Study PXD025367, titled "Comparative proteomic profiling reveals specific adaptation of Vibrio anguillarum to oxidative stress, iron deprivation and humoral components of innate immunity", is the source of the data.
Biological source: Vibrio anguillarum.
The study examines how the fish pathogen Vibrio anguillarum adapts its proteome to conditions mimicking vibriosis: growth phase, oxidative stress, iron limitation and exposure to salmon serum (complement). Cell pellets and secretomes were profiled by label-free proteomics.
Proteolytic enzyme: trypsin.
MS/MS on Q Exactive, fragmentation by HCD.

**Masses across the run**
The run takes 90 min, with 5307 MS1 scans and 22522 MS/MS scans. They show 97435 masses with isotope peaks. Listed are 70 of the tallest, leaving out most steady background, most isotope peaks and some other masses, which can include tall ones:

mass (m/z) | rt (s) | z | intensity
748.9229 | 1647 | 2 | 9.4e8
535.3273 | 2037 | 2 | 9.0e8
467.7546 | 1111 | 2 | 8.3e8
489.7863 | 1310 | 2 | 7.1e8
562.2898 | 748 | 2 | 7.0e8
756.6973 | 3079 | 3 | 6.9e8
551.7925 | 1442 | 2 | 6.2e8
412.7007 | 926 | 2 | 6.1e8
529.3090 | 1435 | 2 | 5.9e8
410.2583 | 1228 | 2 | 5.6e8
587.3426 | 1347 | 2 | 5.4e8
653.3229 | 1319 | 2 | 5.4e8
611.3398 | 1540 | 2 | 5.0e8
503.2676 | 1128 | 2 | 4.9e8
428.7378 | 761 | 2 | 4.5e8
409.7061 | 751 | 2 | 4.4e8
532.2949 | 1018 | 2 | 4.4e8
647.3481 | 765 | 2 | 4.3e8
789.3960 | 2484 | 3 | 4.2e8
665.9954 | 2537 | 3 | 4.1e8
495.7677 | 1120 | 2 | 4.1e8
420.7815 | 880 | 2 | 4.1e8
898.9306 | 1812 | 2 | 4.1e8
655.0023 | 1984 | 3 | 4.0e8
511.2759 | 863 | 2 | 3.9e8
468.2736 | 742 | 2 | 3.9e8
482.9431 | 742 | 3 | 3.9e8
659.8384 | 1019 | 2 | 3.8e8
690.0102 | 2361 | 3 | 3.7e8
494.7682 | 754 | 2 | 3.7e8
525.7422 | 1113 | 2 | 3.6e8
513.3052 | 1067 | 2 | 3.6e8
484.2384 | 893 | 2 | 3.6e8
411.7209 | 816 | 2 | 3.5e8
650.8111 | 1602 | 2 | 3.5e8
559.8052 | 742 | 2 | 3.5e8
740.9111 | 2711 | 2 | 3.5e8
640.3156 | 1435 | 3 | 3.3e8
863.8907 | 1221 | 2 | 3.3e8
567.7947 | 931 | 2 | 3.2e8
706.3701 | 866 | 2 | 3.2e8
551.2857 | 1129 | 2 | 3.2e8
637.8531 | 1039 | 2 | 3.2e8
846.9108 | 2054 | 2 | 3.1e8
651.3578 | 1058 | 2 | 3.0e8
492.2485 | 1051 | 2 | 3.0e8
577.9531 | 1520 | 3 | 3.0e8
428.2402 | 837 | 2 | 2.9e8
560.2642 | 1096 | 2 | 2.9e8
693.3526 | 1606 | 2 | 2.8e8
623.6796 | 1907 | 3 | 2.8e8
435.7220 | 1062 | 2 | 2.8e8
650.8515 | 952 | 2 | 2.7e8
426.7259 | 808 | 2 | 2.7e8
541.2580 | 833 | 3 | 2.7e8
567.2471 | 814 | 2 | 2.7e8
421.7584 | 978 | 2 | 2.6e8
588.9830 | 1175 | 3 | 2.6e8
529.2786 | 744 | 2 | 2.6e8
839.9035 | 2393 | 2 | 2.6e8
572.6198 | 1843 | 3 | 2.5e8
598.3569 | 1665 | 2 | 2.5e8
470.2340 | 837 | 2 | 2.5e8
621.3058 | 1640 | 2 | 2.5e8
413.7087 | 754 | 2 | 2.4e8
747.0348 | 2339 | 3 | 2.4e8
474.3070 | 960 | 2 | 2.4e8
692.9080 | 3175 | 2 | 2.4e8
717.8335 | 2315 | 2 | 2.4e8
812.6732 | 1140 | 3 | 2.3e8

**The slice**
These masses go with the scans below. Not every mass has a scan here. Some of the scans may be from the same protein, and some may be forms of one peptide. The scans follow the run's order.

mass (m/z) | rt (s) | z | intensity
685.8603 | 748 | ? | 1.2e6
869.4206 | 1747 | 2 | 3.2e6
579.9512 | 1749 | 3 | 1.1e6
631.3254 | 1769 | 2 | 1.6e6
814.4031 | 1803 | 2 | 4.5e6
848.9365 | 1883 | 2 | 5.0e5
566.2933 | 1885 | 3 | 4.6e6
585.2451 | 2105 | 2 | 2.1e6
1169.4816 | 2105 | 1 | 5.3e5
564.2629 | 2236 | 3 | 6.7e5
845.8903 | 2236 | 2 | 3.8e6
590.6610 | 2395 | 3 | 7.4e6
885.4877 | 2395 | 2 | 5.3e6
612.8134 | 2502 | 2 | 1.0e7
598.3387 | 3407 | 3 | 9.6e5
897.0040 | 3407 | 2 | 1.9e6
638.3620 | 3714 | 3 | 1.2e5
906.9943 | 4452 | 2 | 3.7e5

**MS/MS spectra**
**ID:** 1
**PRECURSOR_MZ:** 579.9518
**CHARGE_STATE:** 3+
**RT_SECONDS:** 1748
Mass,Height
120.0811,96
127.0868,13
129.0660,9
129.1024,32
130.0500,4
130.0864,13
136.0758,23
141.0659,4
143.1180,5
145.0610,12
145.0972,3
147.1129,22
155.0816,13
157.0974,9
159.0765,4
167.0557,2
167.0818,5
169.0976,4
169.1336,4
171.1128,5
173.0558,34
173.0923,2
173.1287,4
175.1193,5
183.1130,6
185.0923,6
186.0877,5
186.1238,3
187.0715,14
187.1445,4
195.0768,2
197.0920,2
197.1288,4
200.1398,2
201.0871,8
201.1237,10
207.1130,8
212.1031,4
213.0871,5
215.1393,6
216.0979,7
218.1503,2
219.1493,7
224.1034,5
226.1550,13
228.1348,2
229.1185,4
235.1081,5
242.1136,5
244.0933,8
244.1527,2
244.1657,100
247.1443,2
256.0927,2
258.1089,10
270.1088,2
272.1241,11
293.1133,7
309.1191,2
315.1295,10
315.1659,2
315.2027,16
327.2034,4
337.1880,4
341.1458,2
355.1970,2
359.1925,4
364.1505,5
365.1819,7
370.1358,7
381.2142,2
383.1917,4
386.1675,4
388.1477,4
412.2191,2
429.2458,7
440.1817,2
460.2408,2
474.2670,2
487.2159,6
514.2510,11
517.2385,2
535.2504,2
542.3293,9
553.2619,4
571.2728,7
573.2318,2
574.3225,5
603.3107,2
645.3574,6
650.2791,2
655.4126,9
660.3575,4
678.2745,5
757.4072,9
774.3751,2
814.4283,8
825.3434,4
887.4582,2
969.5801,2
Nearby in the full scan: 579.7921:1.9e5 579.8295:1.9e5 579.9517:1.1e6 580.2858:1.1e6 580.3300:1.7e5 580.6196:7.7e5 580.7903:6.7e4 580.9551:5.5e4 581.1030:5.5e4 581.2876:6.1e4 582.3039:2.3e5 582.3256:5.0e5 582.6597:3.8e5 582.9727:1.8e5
Possible identities:
#1 AGGEAYEFVGPSLTDPK (high, 99%)
Protein: ABC transporter substrate-binding protein (EAY07_03210, A0AAW4ACB4)
What each peak is: 120.0811 is F immonium, 129.0660 is b2, 129.1024 is y1-H2O, 130.0864 is y1-NH3, 136.0758 is Y immonium, 147.1129 is y1, 186.0877 is b3, 224.1034 is internal GPS-H2O, 226.1550 is y2-H2O, 242.1136 is internal GPS, 244.0933 is internal GGE, 244.1657 is y2, 258.1089 is internal GEA, 315.1295 is b4, 355.1970 is internal GPSL, 359.1925 is y3, 364.1505 is internal EAY, 386.1675 is b5, 440.1817 is internal YEF, 460.2408 is y4, 514.2510 is internal PSLTD, 650.2791 is a7, 660.3575 is y6, 678.2745 is b7, 757.4072 is y7, 814.4283 is y8, 825.3434 is b8

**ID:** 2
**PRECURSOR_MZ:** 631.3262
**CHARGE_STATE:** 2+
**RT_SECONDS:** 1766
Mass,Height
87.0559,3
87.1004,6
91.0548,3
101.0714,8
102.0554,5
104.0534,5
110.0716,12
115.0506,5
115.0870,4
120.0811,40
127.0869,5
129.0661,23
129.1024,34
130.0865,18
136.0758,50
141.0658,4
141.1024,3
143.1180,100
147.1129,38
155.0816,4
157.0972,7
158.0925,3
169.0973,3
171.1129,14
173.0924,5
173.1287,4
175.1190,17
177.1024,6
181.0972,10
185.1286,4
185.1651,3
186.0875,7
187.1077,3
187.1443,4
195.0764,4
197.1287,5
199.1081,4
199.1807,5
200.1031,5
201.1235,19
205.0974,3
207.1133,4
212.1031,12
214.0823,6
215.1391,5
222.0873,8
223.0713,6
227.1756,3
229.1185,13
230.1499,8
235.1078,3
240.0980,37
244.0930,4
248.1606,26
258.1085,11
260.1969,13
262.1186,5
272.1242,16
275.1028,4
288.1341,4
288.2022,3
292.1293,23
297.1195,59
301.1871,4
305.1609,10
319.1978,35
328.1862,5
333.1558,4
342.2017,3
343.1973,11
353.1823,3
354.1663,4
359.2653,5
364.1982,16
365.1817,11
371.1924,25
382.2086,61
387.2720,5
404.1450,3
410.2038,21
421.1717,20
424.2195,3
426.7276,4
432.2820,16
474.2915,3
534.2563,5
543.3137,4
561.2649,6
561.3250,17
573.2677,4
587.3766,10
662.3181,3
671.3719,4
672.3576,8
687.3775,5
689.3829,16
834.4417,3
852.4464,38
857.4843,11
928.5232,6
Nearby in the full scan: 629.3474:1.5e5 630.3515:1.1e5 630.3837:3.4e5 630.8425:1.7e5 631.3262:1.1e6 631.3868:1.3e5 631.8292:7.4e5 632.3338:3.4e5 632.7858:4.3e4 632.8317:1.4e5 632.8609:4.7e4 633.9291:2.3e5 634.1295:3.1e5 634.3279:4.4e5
Possible identities:
#1 (pyro)-QQGIYQEIATK (high, 99%)
Protein: ABC transporter substrate-binding protein (EAY07_03210, A0AAW4ACB4)
What each peak is: 101.0714 is Q immonium, 102.0554 is E immonium, 129.1024 is y1-H2O, 130.0865 is y1-NH3, 136.0758 is Y immonium, 147.1129 is y1, 212.1031 is a2, 222.0873 is b2-H2O, 223.0713 is b2-NH3, 230.1499 is y2-H2O, 240.0980 is b2, 248.1606 is y2, 297.1195 is b3, 301.1871 is y3-H2O, 319.1978 is y3, 353.1823 is internal QEI-H2O, 371.1924 is internal QEI, 382.2086 is a4, 410.2038 is b4, 421.1717 is internal YQE, 426.7276 is y7^2, 432.2820 is y4, 534.2563 is internal IYQE, 543.3137 is y5-H2O, 561.3250 is y5, 573.2677 is b5, 671.3719 is y6-H2O, 672.3576 is y6-NH3, 689.3829 is y6, 834.4417 is y7-H2O, 852.4464 is y7
Likely interfering peptide: AGGFAGLNADVLR, charge 2, m/z 630.84; its peaks: 129.0661 is b2, 175.1190 is y1, 186.0875 is b3, 288.2022 is y2, 333.1558 is b4, 387.2720 is y3, 687.3775 is y6, 857.4843 is y8, 928.5232 is y9

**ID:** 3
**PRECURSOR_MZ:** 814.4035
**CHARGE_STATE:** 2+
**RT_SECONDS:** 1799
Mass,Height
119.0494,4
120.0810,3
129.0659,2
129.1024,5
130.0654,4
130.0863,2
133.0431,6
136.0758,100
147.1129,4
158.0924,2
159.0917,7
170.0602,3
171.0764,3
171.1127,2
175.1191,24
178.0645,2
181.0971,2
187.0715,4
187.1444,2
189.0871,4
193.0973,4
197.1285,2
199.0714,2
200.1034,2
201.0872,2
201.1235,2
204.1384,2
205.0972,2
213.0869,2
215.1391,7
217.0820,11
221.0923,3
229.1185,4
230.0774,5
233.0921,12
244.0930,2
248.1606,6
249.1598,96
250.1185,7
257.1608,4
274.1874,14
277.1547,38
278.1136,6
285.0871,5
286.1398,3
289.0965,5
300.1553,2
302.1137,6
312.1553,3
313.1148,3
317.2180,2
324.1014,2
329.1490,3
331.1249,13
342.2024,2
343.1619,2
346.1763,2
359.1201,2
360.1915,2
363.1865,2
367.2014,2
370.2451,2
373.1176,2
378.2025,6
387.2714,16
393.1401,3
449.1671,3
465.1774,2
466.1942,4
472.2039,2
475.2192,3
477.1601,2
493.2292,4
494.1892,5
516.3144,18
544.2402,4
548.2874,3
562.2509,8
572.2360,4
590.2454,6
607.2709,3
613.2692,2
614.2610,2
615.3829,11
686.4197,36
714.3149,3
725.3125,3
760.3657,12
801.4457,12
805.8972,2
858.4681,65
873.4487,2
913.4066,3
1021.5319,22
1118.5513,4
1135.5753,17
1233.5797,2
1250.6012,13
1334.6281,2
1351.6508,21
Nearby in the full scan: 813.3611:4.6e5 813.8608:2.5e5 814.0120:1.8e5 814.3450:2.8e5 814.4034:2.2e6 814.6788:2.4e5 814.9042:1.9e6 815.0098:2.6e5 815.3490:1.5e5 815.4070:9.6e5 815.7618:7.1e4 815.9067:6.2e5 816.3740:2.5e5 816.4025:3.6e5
Possible identities:
#1 YLTDNYGDAVEIVR (high, 99%)
Protein: ABC transporter substrate-binding protein (EAY07_03210, A0AAW4ACB4)
What each peak is: 136.0758 is Y immonium, 158.0924 is y1-NH3, 171.1127 is internal AV, 175.1191 is y1, 187.0715 is internal DA, 187.1444 is internal LT-CO, 189.0871 is internal TD-CO, 193.0973 is internal YG-CO, 197.1285 is internal LT-H2O, 199.0714 is internal TD-H2O, 201.1235 is internal VE-CO, 215.1391 is internal LT, 217.0820 is internal TD, 221.0923 is internal YG, 229.1185 is internal VE, 230.0774 is internal DN, 244.0930 is internal GDA, 249.1598 is a2, 250.1185 is internal NY-CO, 257.1608 is y2-NH3, 274.1874 is y2, 277.1547 is b2, 278.1136 is internal NY, 286.1398 is internal DAV, 300.1553 is internal AVE, 313.1148 is internal TDN-H2O, 331.1249 is internal TDN, 342.2024 is internal VEI, 343.1619 is internal GDAV, 360.1915 is b3-H2O, 370.2451 is y3-NH3, 378.2025 is b3, 387.2714 is y3, 393.1401 is internal DNY, 475.2192 is b4-H2O, 493.2292 is b4, 494.1892 is internal TDNY, 516.3144 is y4, 590.2454 is b5-NH3, 607.2709 is b5, 615.3829 is y5, 686.4197 is y6, 801.4457 is y7, 858.4681 is y8, 1021.5319 is y9, 1118.5513 is y10-NH3, 1135.5753 is y10, 1233.5797 is y11-NH3, 1250.6012 is y11, 1334.6281 is y12-NH3, 1351.6508 is y12

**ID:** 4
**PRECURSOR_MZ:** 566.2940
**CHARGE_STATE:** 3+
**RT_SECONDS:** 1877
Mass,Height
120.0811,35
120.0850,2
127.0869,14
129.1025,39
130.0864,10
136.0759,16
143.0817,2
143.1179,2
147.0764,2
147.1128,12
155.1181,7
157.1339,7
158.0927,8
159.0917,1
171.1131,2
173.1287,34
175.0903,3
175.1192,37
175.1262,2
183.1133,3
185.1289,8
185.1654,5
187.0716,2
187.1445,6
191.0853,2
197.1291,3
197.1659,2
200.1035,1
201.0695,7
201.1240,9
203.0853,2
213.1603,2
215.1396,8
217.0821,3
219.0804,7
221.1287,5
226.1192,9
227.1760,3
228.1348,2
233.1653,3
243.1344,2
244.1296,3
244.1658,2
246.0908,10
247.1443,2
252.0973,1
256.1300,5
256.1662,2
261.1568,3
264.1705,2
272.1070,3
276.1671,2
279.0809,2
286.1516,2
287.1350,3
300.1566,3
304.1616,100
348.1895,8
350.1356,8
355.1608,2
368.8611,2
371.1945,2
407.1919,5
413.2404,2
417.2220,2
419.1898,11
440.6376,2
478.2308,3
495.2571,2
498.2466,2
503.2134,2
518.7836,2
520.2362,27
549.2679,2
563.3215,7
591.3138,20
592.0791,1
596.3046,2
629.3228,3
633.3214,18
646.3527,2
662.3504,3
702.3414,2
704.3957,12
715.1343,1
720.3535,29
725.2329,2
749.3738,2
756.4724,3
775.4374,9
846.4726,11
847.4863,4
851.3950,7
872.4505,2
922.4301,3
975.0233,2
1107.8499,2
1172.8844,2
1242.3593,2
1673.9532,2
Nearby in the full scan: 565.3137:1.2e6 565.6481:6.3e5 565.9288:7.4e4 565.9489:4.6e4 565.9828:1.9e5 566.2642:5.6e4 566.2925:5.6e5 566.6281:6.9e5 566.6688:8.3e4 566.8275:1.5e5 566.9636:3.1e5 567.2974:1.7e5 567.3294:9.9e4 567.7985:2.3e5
Possible identities:
#1 KYDAIIAAMSITDER (high, 98%)
Protein: ABC transporter substrate-binding protein (EAY07_03210, A0AAW4ACB4)
What each peak is: 136.0759 is Y immonium, 143.0817 is internal AA, 157.1339 is internal AI-CO, 158.0927 is y1-NH3, 173.1287 is internal SI-CO, 175.0903 is internal AM-CO, 175.1192 is y1, 183.1133 is internal SI-H2O, 185.1289 is internal AI, 187.0716 is internal DA, 187.1445 is internal IT-CO, 191.0853 is internal MS-CO, 197.1291 is internal IT-H2O, 201.0695 is internal MS-H2O, 201.1240 is internal SI, 203.0853 is internal AM, 215.1396 is internal IT, 217.0821 is internal TD, 219.0804 is internal MS, 227.1760 is internal II, 256.1662 is internal IAA, 264.1705 is a2, 286.1516 is y2-H2O, 287.1350 is y2-NH3, 300.1566 is internal DAI, 304.1616 is y2, 350.1356 is internal YDA, 407.1919 is b3, 413.2404 is internal DAII, 419.1898 is y3, 478.2308 is b4, 503.2134 is y4-NH3, 520.2362 is y4, 563.3215 is a5, 591.3138 is b5, 633.3214 is y5, 702.3414 is y6-H2O, 704.3957 is b6, 720.3535 is y6, 775.4374 is b7, 846.4726 is b8, 851.3950 is y7, 922.4301 is y8

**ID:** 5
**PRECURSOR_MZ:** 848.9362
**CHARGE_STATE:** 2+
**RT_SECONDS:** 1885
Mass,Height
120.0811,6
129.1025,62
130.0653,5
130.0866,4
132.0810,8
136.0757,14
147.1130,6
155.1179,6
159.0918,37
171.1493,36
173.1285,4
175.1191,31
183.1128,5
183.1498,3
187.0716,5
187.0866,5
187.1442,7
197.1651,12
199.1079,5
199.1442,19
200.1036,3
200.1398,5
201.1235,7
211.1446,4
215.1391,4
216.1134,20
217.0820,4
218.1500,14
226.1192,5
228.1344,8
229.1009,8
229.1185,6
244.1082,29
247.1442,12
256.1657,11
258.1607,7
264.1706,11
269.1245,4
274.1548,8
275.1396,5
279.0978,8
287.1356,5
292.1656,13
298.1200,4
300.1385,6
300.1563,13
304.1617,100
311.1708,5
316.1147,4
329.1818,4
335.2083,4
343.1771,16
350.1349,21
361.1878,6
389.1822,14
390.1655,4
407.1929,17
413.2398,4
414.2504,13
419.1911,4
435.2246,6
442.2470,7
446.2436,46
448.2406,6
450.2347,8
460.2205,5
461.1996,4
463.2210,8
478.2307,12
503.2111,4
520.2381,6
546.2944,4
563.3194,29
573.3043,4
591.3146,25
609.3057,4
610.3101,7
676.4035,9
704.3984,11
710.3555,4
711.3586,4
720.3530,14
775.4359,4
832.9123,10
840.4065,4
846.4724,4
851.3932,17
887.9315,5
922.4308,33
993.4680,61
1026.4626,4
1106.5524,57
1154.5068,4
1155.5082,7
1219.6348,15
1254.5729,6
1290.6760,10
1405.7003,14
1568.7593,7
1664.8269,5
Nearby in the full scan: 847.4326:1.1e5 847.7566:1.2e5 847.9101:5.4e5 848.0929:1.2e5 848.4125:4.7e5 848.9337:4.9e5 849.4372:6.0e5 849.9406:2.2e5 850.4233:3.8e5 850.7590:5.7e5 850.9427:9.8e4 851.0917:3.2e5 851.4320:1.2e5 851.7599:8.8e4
Same neutral mass as scan 4, at another charge and at about the same time. The peaks in common include scan 4's b8, y1, y2, y3, y4, y6, y7 and y8.
Possible identities:
#1 KYDAIIAAMSITDER (high, 99%)
Protein: ABC transporter substrate-binding protein (EAY07_03210, A0AAW4ACB4)
What each peak is: 136.0757 is Y immonium, 173.1285 is internal SI-CO, 175.1191 is y1, 183.1128 is internal SI-H2O, 187.0716 is internal DA, 187.1442 is internal IT-CO, 201.1235 is internal SI, 215.1391 is internal IT, 217.0820 is internal TD, 264.1706 is a2, 274.1548 is b2-H2O, 275.1396 is b2-NH3, 279.0978 is internal YD, 287.1356 is y2-NH3, 292.1656 is b2, 300.1563 is internal DAI, 304.1617 is y2, 350.1349 is internal YDA, 389.1822 is b3-H2O, 390.1655 is b3-NH3, 407.1929 is b3, 413.2398 is internal DAII, 419.1911 is y3, 450.2347 is a4, 460.2205 is b4-H2O, 461.1996 is b4-NH3, 463.2210 is internal YDAI, 478.2307 is b4, 503.2111 is y4-NH3, 520.2381 is y4, 563.3194 is a5, 573.3043 is b5-H2O, 591.3146 is b5, 676.4035 is a6, 704.3984 is b6, 720.3530 is y6, 775.4359 is b7, 846.4724 is b8, 851.3932 is y7, 922.4308 is y8, 993.4680 is y9, 1106.5524 is y10, 1219.6348 is y11, 1290.6760 is y12, 1405.7003 is y13, 1568.7593 is y14
Likely interfering peptide: VVGWVEDAETYPMAK, charge 2, m/z 847.91; its peaks: 147.1130 is y1, 199.1442 is b2, 218.1500 is y2, 256.1657 is b3, 442.2470 is b4, 446.2436 is y4, 609.3057 is y5, 710.3555 is y6, 1154.5068 is y10

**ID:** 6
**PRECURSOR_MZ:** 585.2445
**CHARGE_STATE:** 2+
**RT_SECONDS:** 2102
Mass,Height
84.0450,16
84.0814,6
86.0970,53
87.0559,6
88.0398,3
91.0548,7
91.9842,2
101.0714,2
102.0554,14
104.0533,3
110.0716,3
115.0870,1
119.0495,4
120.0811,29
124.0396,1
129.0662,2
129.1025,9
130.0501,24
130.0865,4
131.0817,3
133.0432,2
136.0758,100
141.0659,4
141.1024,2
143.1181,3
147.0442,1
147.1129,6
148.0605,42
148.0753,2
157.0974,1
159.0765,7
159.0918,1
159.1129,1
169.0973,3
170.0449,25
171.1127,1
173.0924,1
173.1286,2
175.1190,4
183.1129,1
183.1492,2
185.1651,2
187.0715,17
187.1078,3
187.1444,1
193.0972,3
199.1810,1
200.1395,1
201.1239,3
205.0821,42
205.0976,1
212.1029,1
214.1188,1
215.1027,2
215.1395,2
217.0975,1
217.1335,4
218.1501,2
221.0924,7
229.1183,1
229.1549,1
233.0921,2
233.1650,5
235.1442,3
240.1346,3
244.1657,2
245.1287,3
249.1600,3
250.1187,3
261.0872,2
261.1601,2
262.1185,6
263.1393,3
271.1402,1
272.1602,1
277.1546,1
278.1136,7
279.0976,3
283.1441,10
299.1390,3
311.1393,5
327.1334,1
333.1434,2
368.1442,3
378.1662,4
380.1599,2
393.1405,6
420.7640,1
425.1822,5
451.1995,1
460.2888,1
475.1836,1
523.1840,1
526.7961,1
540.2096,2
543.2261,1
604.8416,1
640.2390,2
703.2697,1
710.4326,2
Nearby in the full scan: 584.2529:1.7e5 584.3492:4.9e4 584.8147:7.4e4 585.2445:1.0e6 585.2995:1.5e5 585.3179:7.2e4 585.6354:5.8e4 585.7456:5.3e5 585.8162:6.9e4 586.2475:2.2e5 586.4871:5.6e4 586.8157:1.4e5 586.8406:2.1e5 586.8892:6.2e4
Possible identities:
#1 YFNYDVYGE (high, 98%)
Protein: ABC transporter substrate-binding protein (EAY07_03210, A0AAW4ACB4)
What each peak is: 84.0450 is E-H2O immonium, 87.0559 is N immonium, 88.0398 is D immonium, 102.0554 is E immonium, 120.0811 is F immonium, 130.0501 is y1-H2O, 136.0758 is Y immonium, 148.0605 is y1, 187.0715 is y2-H2O, 187.1078 is internal DV-CO, 193.0972 is internal YG-CO, 205.0821 is y2, 215.1027 is internal DV, 221.0924 is internal YG, 235.1442 is internal VY-CO, 250.1187 is internal NY-CO, 262.1185 is internal FN, 263.1393 is internal VY, 278.1136 is internal NY, 279.0976 is internal YD, 283.1441 is a2, 311.1393 is b2, 368.1442 is y3, 378.1662 is internal YDV, 393.1405 is internal NYD, 425.1822 is b3, 540.2096 is internal FNYD, 703.2697 is b5

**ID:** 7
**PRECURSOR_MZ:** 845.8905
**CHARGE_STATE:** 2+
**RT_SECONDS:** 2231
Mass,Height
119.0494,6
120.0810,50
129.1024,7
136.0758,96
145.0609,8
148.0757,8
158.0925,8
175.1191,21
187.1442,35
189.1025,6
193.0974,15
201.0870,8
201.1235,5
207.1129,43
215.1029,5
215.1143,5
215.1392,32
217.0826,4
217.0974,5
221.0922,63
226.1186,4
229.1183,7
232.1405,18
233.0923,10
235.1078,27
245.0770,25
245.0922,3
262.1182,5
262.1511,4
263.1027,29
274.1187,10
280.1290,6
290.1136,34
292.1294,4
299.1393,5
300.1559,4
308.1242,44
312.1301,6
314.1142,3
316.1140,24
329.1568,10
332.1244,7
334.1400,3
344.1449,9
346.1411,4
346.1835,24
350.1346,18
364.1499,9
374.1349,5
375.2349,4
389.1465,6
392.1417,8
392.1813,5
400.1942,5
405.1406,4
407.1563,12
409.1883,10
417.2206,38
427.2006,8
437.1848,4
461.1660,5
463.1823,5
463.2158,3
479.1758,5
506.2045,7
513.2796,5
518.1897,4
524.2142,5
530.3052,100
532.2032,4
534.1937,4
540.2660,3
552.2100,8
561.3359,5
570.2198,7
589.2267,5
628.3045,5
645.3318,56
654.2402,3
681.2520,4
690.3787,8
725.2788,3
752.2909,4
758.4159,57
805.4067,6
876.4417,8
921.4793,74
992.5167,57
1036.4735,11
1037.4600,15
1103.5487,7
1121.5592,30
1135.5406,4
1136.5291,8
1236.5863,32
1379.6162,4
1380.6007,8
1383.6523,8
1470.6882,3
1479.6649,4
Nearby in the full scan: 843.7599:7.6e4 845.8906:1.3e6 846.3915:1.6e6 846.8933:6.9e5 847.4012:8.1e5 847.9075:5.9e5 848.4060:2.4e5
Possible identities:
#1 YGSFDEAYLDLANGR (high, 99%)
Protein: ABC transporter substrate-binding protein (EAY07_03210, A0AAW4ACB4)
What each peak is: 120.0810 is F immonium, 136.0758 is Y immonium, 145.0609 is internal GS, 158.0925 is y1-NH3, 175.1191 is y1, 193.0974 is a2, 201.0870 is internal EA, 201.1235 is internal LD-CO, 207.1129 is internal SF-CO, 215.1143 is y2-NH3, 217.0826 is internal DE-CO, 217.0974 is internal SF-H2O, 221.0922 is b2, 229.1183 is internal LD, 232.1405 is y2, 235.1078 is internal SF, 245.0770 is internal DE, 263.1027 is internal FD, 274.1187 is internal GSF-H2O, 280.1290 is a3, 290.1136 is b3-H2O, 292.1294 is internal GSF, 300.1559 is internal DLA, 308.1242 is b3, 316.1140 is internal DEA, 329.1568 is y3-NH3, 332.1244 is internal SFD-H2O, 346.1411 is internal EAY-H2O, 346.1835 is y3, 350.1346 is internal SFD, 364.1499 is internal EAY, 392.1813 is internal YLD, 400.1942 is y4-NH3, 407.1563 is internal GSFD, 417.2206 is y4, 437.1848 is b4-H2O, 463.1823 is internal FDEA, 463.2158 is internal AYLD, 479.1758 is internal SFDE, 513.2796 is y5-NH3, 530.3052 is y5, 552.2100 is b5-H2O, 570.2198 is b5, 628.3045 is y6-NH3, 645.3318 is y6, 681.2520 is b6-H2O, 752.2909 is b7-H2O, 758.4159 is y7, 921.4793 is y8, 992.5167 is y9, 1103.5487 is y10-H2O, 1121.5592 is y10, 1236.5863 is y11, 1383.6523 is y12, 1470.6882 is y13

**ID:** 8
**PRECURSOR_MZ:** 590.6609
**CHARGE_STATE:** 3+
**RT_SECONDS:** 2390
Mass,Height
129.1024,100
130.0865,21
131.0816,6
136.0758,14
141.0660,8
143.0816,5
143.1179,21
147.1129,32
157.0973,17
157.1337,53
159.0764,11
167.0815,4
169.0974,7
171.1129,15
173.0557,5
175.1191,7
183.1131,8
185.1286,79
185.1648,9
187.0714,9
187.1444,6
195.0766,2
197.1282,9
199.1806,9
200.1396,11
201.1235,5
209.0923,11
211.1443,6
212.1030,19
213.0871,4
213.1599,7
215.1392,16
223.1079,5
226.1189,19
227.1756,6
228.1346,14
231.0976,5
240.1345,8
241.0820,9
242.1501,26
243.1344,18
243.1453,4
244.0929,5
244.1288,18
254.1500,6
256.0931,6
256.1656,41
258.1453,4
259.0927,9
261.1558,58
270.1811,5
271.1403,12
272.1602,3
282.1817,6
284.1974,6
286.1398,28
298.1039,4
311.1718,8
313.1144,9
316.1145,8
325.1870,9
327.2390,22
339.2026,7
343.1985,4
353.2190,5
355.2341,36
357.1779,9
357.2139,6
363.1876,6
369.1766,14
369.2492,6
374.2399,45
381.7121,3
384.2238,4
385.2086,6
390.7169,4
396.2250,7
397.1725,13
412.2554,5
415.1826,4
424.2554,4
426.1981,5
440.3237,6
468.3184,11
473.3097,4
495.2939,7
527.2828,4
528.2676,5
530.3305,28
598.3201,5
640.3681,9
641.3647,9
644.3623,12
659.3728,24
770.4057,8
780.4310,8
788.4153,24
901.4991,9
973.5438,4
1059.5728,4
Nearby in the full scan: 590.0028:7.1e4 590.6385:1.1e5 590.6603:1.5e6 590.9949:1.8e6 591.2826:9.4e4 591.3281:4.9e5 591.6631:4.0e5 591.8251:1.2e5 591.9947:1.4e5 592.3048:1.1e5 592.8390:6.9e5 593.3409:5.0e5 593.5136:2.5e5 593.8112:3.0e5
Possible identities:
#1 IAAVLGDASALEEGVLNK (high, 99%)
Protein: ABC transporter substrate-binding protein (EAY07_03210, A0AAW4ACB4)
What each peak is: 129.1024 is y1-H2O, 130.0865 is y1-NH3, 131.0816 is y2^2, 141.0660 is internal AS-H2O, 143.0816 is internal AA, 143.1179 is internal AV-CO, 147.1129 is y1, 157.0973 is internal GV, 157.1337 is a2, 159.0764 is internal AS, 171.1129 is internal AV, 173.0557 is internal GD, 185.1286 is b2, 185.1648 is internal VL-CO, 187.0714 is internal DA, 200.1396 is internal LN-CO, 213.1599 is internal VL, 215.1392 is internal LE-CO, 228.1346 is internal LN, 231.0976 is internal EE-CO, 241.0820 is internal EE-H2O, 242.1501 is internal AAV, 243.1344 is internal LE, 243.1453 is y2-H2O, 244.0929 is internal GDA, 244.1288 is y2-NH3, 254.1500 is internal SAL-H2O, 256.1656 is b3, 259.0927 is internal EE, 261.1558 is y2, 270.1811 is internal VLG, 272.1602 is internal SAL, 284.1974 is internal AVL, 286.1398 is internal LGD, 298.1039 is internal EEG-H2O, 316.1145 is internal EEG, 327.2390 is a4, 343.1985 is internal ASAL, 355.2341 is b4, 357.1779 is internal LGDA, 357.2139 is y3-NH3, 374.2399 is y3, 384.2238 is internal GVLN, 385.2086 is internal VLGD, 415.1826 is internal EEGV, 440.3237 is a5, 468.3184 is b5, 473.3097 is y4, 530.3305 is y5, 640.3681 is b7, 641.3647 is y6-H2O, 659.3728 is y6, 770.4057 is y7-H2O, 780.4310 is b9-H2O, 788.4153 is y7, 901.4991 is y8, 1059.5728 is y10

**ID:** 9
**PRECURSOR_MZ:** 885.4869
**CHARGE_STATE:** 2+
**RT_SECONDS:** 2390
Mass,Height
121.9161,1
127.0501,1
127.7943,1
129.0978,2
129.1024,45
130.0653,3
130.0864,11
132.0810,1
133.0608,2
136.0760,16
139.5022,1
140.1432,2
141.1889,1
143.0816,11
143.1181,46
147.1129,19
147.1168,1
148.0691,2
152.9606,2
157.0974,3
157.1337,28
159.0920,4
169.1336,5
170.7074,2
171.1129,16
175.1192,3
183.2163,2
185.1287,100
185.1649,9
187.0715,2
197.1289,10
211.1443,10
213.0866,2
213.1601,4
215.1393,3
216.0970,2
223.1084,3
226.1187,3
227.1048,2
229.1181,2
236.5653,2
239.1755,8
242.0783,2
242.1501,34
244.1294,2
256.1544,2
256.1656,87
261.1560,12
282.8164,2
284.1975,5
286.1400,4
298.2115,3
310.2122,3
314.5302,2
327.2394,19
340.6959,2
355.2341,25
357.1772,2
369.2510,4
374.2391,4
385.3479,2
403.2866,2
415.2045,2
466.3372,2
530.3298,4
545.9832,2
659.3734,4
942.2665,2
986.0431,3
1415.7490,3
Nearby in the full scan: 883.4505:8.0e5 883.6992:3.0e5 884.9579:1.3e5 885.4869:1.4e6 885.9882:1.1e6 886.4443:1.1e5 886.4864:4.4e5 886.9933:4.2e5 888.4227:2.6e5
Same neutral mass as scan 8, in a different charge state and at about the same time. The peaks in common include that scan's b2, b3, b4, y1, y2, y3, y5 and y6.
Possible identities:
#1 IAAVLGDASALEEGVLNK (fairly high, 90%)
Protein: ABC transporter substrate-binding protein (EAY07_03210, A0AAW4ACB4)
What each peak is: 129.1024 is y1-H2O, 130.0864 is y1-NH3, 143.0816 is internal AA, 143.1181 is internal AV-CO, 147.1129 is y1, 157.0974 is internal GV, 157.1337 is a2, 171.1129 is internal AV, 185.1287 is b2, 185.1649 is internal VL-CO, 187.0715 is internal DA, 213.1601 is internal VL, 242.1501 is internal AAV, 244.1294 is y2-NH3, 256.1656 is b3, 261.1560 is y2, 284.1975 is internal AVL, 286.1400 is internal LGD, 327.2394 is a4, 355.2341 is b4, 357.1772 is internal LGDA, 374.2391 is y3, 530.3298 is y5, 659.3734 is y6, 1415.7490 is y14

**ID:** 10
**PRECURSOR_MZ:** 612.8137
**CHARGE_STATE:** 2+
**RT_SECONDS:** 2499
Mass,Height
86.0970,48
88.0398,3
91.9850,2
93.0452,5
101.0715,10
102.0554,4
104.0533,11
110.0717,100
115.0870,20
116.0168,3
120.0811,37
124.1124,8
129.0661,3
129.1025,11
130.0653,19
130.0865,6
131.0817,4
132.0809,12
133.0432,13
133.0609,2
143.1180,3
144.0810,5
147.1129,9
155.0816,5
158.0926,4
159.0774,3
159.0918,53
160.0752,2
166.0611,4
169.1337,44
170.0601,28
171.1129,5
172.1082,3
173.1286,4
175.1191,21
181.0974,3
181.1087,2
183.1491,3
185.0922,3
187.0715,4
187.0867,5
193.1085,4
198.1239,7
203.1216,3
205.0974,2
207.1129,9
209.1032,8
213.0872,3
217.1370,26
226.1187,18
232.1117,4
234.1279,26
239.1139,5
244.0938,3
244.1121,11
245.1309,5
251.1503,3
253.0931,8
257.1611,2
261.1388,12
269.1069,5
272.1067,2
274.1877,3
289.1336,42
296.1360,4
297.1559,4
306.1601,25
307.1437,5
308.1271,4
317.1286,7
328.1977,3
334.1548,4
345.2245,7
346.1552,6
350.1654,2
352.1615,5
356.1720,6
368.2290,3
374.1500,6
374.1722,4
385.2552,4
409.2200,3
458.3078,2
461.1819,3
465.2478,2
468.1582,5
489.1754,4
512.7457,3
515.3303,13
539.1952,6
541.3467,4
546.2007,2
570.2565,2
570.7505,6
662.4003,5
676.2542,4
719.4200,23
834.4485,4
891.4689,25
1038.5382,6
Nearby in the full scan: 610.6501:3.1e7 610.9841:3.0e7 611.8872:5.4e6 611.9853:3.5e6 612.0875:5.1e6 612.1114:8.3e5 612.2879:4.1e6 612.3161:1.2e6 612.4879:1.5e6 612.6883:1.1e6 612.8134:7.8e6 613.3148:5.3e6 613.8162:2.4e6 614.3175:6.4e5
Possible identities:
#1 WFGDGFGIAVR (high, 99%)
Protein: ABC transporter substrate-binding protein (EAY07_03210, A0AAW4ACB4)
What each peak is: 86.0970 is L/I immonium, 88.0398 is D immonium, 120.0811 is F immonium, 158.0926 is y1-NH3, 159.0918 is W immonium, 175.1191 is y1, 257.1611 is y2-NH3, 274.1877 is y2, 306.1601 is a2, 328.1977 is y3-NH3, 334.1548 is b2, 345.2245 is y3, 458.3078 is y4, 515.3303 is y5, 662.4003 is y6, 719.4200 is y7, 834.4485 is y8, 891.4689 is y9, 1038.5382 is y10

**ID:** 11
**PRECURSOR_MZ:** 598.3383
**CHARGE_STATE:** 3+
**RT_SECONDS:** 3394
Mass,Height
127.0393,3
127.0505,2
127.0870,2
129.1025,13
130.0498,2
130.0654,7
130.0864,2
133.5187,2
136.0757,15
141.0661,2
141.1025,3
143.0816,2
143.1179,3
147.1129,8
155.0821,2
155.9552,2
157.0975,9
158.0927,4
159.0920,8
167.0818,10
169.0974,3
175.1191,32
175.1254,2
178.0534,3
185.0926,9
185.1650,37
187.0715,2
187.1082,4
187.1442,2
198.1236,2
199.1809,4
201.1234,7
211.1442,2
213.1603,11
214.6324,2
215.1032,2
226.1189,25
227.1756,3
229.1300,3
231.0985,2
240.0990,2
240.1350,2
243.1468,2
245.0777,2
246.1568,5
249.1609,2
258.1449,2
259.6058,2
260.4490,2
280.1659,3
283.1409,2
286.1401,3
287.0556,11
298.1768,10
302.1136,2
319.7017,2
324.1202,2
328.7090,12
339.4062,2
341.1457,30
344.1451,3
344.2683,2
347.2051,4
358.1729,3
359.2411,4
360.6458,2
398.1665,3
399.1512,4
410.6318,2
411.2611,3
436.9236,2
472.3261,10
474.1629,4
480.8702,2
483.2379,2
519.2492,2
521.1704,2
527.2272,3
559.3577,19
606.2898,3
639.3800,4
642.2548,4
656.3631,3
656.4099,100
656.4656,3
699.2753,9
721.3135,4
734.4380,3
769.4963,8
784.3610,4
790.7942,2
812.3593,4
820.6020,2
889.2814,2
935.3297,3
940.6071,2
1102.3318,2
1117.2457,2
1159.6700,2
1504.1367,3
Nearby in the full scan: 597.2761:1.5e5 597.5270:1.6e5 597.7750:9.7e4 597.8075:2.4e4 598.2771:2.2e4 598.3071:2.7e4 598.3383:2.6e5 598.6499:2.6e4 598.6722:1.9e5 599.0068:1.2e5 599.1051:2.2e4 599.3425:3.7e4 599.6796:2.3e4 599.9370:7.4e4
Possible identities:
#1 IVPQDWDGIIPSLLAR (high, 99%)
Protein: ABC transporter substrate-binding protein (EAY07_03210, A0AAW4ACB4)
What each peak is: 157.0975 is internal PS-CO, 158.0927 is y1-NH3, 159.0920 is W immonium, 167.0818 is internal PS-H2O, 175.1191 is y1, 185.0926 is internal PS, 185.1650 is a2, 198.1236 is internal PQ-CO, 199.1809 is internal II-CO, 201.1234 is internal SL, 211.1442 is internal IP, 213.1603 is b2, 226.1189 is internal PQ, 227.1756 is internal II, 229.1300 is y2-NH3, 246.1568 is y2, 280.1659 is internal IPS-H2O, 286.1401 is internal DGI, 298.1768 is internal IPS, 302.1136 is internal DW, 319.7017 is y6-H2O^2, 328.7090 is y6^2, 341.1457 is internal PQD, 359.2411 is y3, 411.2611 is internal IIPS, 472.3261 is y4, 474.1629 is internal DWDG, 527.2272 is internal PQDW, 559.3577 is y5, 639.3800 is y6-NH3, 642.2548 is internal PQDWD, 656.4099 is y6, 699.2753 is internal PQDWDG, 769.4963 is y7

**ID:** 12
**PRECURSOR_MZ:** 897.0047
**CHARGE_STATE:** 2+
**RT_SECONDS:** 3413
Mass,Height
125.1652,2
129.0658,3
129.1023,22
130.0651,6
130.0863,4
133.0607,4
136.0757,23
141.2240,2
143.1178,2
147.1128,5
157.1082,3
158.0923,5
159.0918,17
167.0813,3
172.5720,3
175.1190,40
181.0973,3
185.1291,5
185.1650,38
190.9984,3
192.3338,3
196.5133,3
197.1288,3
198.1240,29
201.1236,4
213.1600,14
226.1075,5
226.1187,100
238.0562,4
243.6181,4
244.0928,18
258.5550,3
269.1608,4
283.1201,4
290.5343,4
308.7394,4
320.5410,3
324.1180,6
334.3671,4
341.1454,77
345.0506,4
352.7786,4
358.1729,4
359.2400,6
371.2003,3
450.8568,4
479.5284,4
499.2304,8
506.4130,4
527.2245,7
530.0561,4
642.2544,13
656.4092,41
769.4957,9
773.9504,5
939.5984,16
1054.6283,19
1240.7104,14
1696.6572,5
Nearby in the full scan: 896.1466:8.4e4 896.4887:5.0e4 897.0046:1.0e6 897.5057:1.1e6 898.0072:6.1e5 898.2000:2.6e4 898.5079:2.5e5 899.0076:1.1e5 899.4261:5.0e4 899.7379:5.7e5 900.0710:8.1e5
The same neutral mass as scan 11, in a different charge state and at about the same time. The peaks in common include scan 11's b2, y1, y3, y6 and y7.
Possible identities:
#1 IVPQDWDGIIPSLLAR (high, 99%)
Protein: ABC transporter substrate-binding protein (EAY07_03210, A0AAW4ACB4)
What each peak is: 157.1082 is y1-H2O, 158.0923 is y1-NH3, 159.0918 is W immonium, 175.1190 is y1, 185.1650 is a2, 213.1600 is b2, 341.1454 is internal PQD, 359.2400 is y3, 527.2245 is internal PQDW, 642.2544 is internal PQDWD, 656.4092 is y6, 769.4957 is y7, 939.5984 is y9, 1054.6283 is y10, 1240.7104 is y11

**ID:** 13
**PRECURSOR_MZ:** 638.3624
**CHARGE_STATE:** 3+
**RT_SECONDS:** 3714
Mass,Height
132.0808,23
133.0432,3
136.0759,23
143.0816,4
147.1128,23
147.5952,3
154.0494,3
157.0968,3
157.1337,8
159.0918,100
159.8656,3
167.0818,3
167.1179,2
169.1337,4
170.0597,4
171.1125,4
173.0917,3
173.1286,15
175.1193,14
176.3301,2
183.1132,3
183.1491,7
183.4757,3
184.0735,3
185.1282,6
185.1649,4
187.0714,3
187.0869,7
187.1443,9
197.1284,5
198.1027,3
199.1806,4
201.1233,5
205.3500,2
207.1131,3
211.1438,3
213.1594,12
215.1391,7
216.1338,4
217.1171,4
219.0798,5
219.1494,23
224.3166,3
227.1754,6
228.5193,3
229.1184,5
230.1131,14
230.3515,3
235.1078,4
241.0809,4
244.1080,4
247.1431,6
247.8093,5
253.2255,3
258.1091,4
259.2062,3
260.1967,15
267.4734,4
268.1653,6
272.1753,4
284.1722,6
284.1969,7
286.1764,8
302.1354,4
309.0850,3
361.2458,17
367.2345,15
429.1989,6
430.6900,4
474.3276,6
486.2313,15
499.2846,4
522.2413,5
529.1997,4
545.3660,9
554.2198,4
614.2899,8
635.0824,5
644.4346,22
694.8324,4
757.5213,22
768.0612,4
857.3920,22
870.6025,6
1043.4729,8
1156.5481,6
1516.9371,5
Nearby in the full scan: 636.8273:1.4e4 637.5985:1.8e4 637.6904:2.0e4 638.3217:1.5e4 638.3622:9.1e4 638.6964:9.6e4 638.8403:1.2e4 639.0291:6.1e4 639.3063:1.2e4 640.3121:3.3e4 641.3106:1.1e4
Possible identities:
#1 VRDDQWGWLLVALTLK (high, 99%)
Protein: Lipoprotein NlpI (nlpI, A0ABR9Z7G5)
What each peak is: 147.1128 is y1, 157.1337 is internal AL-CO, 159.0918 is W immonium, 171.1125 is internal VA, 185.1282 is internal AL, 185.1649 is internal LV-CO, 187.1443 is internal LT-CO, 197.1284 is internal LT-H2O, 199.1806 is internal LL-CO, 213.1594 is internal LV, 215.1391 is internal LT, 227.1754 is internal LL, 235.1078 is b4-NH3^2, 244.1080 is internal WG, 260.1967 is y2, 268.1653 is internal ALT-H2O, 284.1969 is internal LVA, 286.1764 is internal ALT, 361.2458 is y3, 429.1989 is b7^2, 474.3276 is y4, 486.2313 is b4, 522.2413 is b8^2, 545.3660 is y5, 614.2899 is b5, 644.4346 is y6, 757.5213 is y7, 857.3920 is b7, 870.6025 is y8, 1043.4729 is b8, 1156.5481 is b9

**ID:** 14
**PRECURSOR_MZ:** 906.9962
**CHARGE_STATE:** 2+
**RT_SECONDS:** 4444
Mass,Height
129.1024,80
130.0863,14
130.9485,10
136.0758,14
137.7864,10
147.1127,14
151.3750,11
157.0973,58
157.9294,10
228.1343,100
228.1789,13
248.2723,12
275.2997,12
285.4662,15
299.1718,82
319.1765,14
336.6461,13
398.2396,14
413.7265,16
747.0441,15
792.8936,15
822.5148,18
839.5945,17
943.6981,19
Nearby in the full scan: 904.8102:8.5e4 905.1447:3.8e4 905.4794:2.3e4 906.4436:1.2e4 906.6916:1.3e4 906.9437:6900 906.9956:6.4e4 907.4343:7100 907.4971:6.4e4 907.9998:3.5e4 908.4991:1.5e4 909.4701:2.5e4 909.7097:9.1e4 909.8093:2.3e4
Possible identities:
#1 (carb)-IAAVLGDASALEEGVLNK (low, 40%)
#2 none of these (low, 60%)
Protein: ABC transporter substrate-binding protein (EAY07_03210, A0AAW4ACB4), if the peptide is right
What each peak is: 129.1024 is a1, 130.0863 is y1-NH3, 147.1127 is y1, 157.0973 is b1, 228.1343 is b2, 299.1718 is b3, 398.2396 is b4

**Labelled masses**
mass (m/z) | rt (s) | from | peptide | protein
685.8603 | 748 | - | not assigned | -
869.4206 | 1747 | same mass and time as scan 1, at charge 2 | AGGEAYEFVGPSLTDPK | ABC transporter substrate-binding protein (A0AAW4ACB4)
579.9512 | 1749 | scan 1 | AGGEAYEFVGPSLTDPK | ABC transporter substrate-binding protein (A0AAW4ACB4)
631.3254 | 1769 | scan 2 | (pyro)-QQGIYQEIATK | ABC transporter substrate-binding protein (A0AAW4ACB4)
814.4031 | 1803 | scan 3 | YLTDNYGDAVEIVR | ABC transporter substrate-binding protein (A0AAW4ACB4)
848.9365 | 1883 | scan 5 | KYDAIIAAMSITDER | ABC transporter substrate-binding protein (A0AAW4ACB4)
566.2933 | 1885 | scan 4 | KYDAIIAAMSITDER | ABC transporter substrate-binding protein (A0AAW4ACB4)
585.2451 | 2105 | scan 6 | YFNYDVYGE | ABC transporter substrate-binding protein (A0AAW4ACB4)
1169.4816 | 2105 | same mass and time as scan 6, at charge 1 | YFNYDVYGE | ABC transporter substrate-binding protein (A0AAW4ACB4)
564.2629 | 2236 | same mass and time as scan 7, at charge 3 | YGSFDEAYLDLANGR | ABC transporter substrate-binding protein (A0AAW4ACB4)
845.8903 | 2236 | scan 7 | YGSFDEAYLDLANGR | ABC transporter substrate-binding protein (A0AAW4ACB4)
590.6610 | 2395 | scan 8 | IAAVLGDASALEEGVLNK | ABC transporter substrate-binding protein (A0AAW4ACB4)
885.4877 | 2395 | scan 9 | IAAVLGDASALEEGVLNK | ABC transporter substrate-binding protein (A0AAW4ACB4)
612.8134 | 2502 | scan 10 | WFGDGFGIAVR | ABC transporter substrate-binding protein (A0AAW4ACB4)
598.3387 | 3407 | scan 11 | IVPQDWDGIIPSLLAR | ABC transporter substrate-binding protein (A0AAW4ACB4)
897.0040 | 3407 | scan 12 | IVPQDWDGIIPSLLAR | ABC transporter substrate-binding protein (A0AAW4ACB4)
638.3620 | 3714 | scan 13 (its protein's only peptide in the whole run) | VRDDQWGWLLVALTLK | nlpI (rests on one peptide)
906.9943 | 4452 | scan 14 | (carb)-IAAVLGDASALEEGVLNK (only a guess) | ABC transporter substrate-binding protein (A0AAW4ACB4), if the peptide is right

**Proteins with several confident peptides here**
- Scans 1, 2, 3, 4, 5, 6, 7, 8, 9, 10, 11 and 12: 9 peptides of ABC transporter substrate-binding protein (EAY07_03210, A0AAW4ACB4). These scans cover residues 68-98, 146-220 and 239-258 of its 258 residues. Scan 14 may belong here too.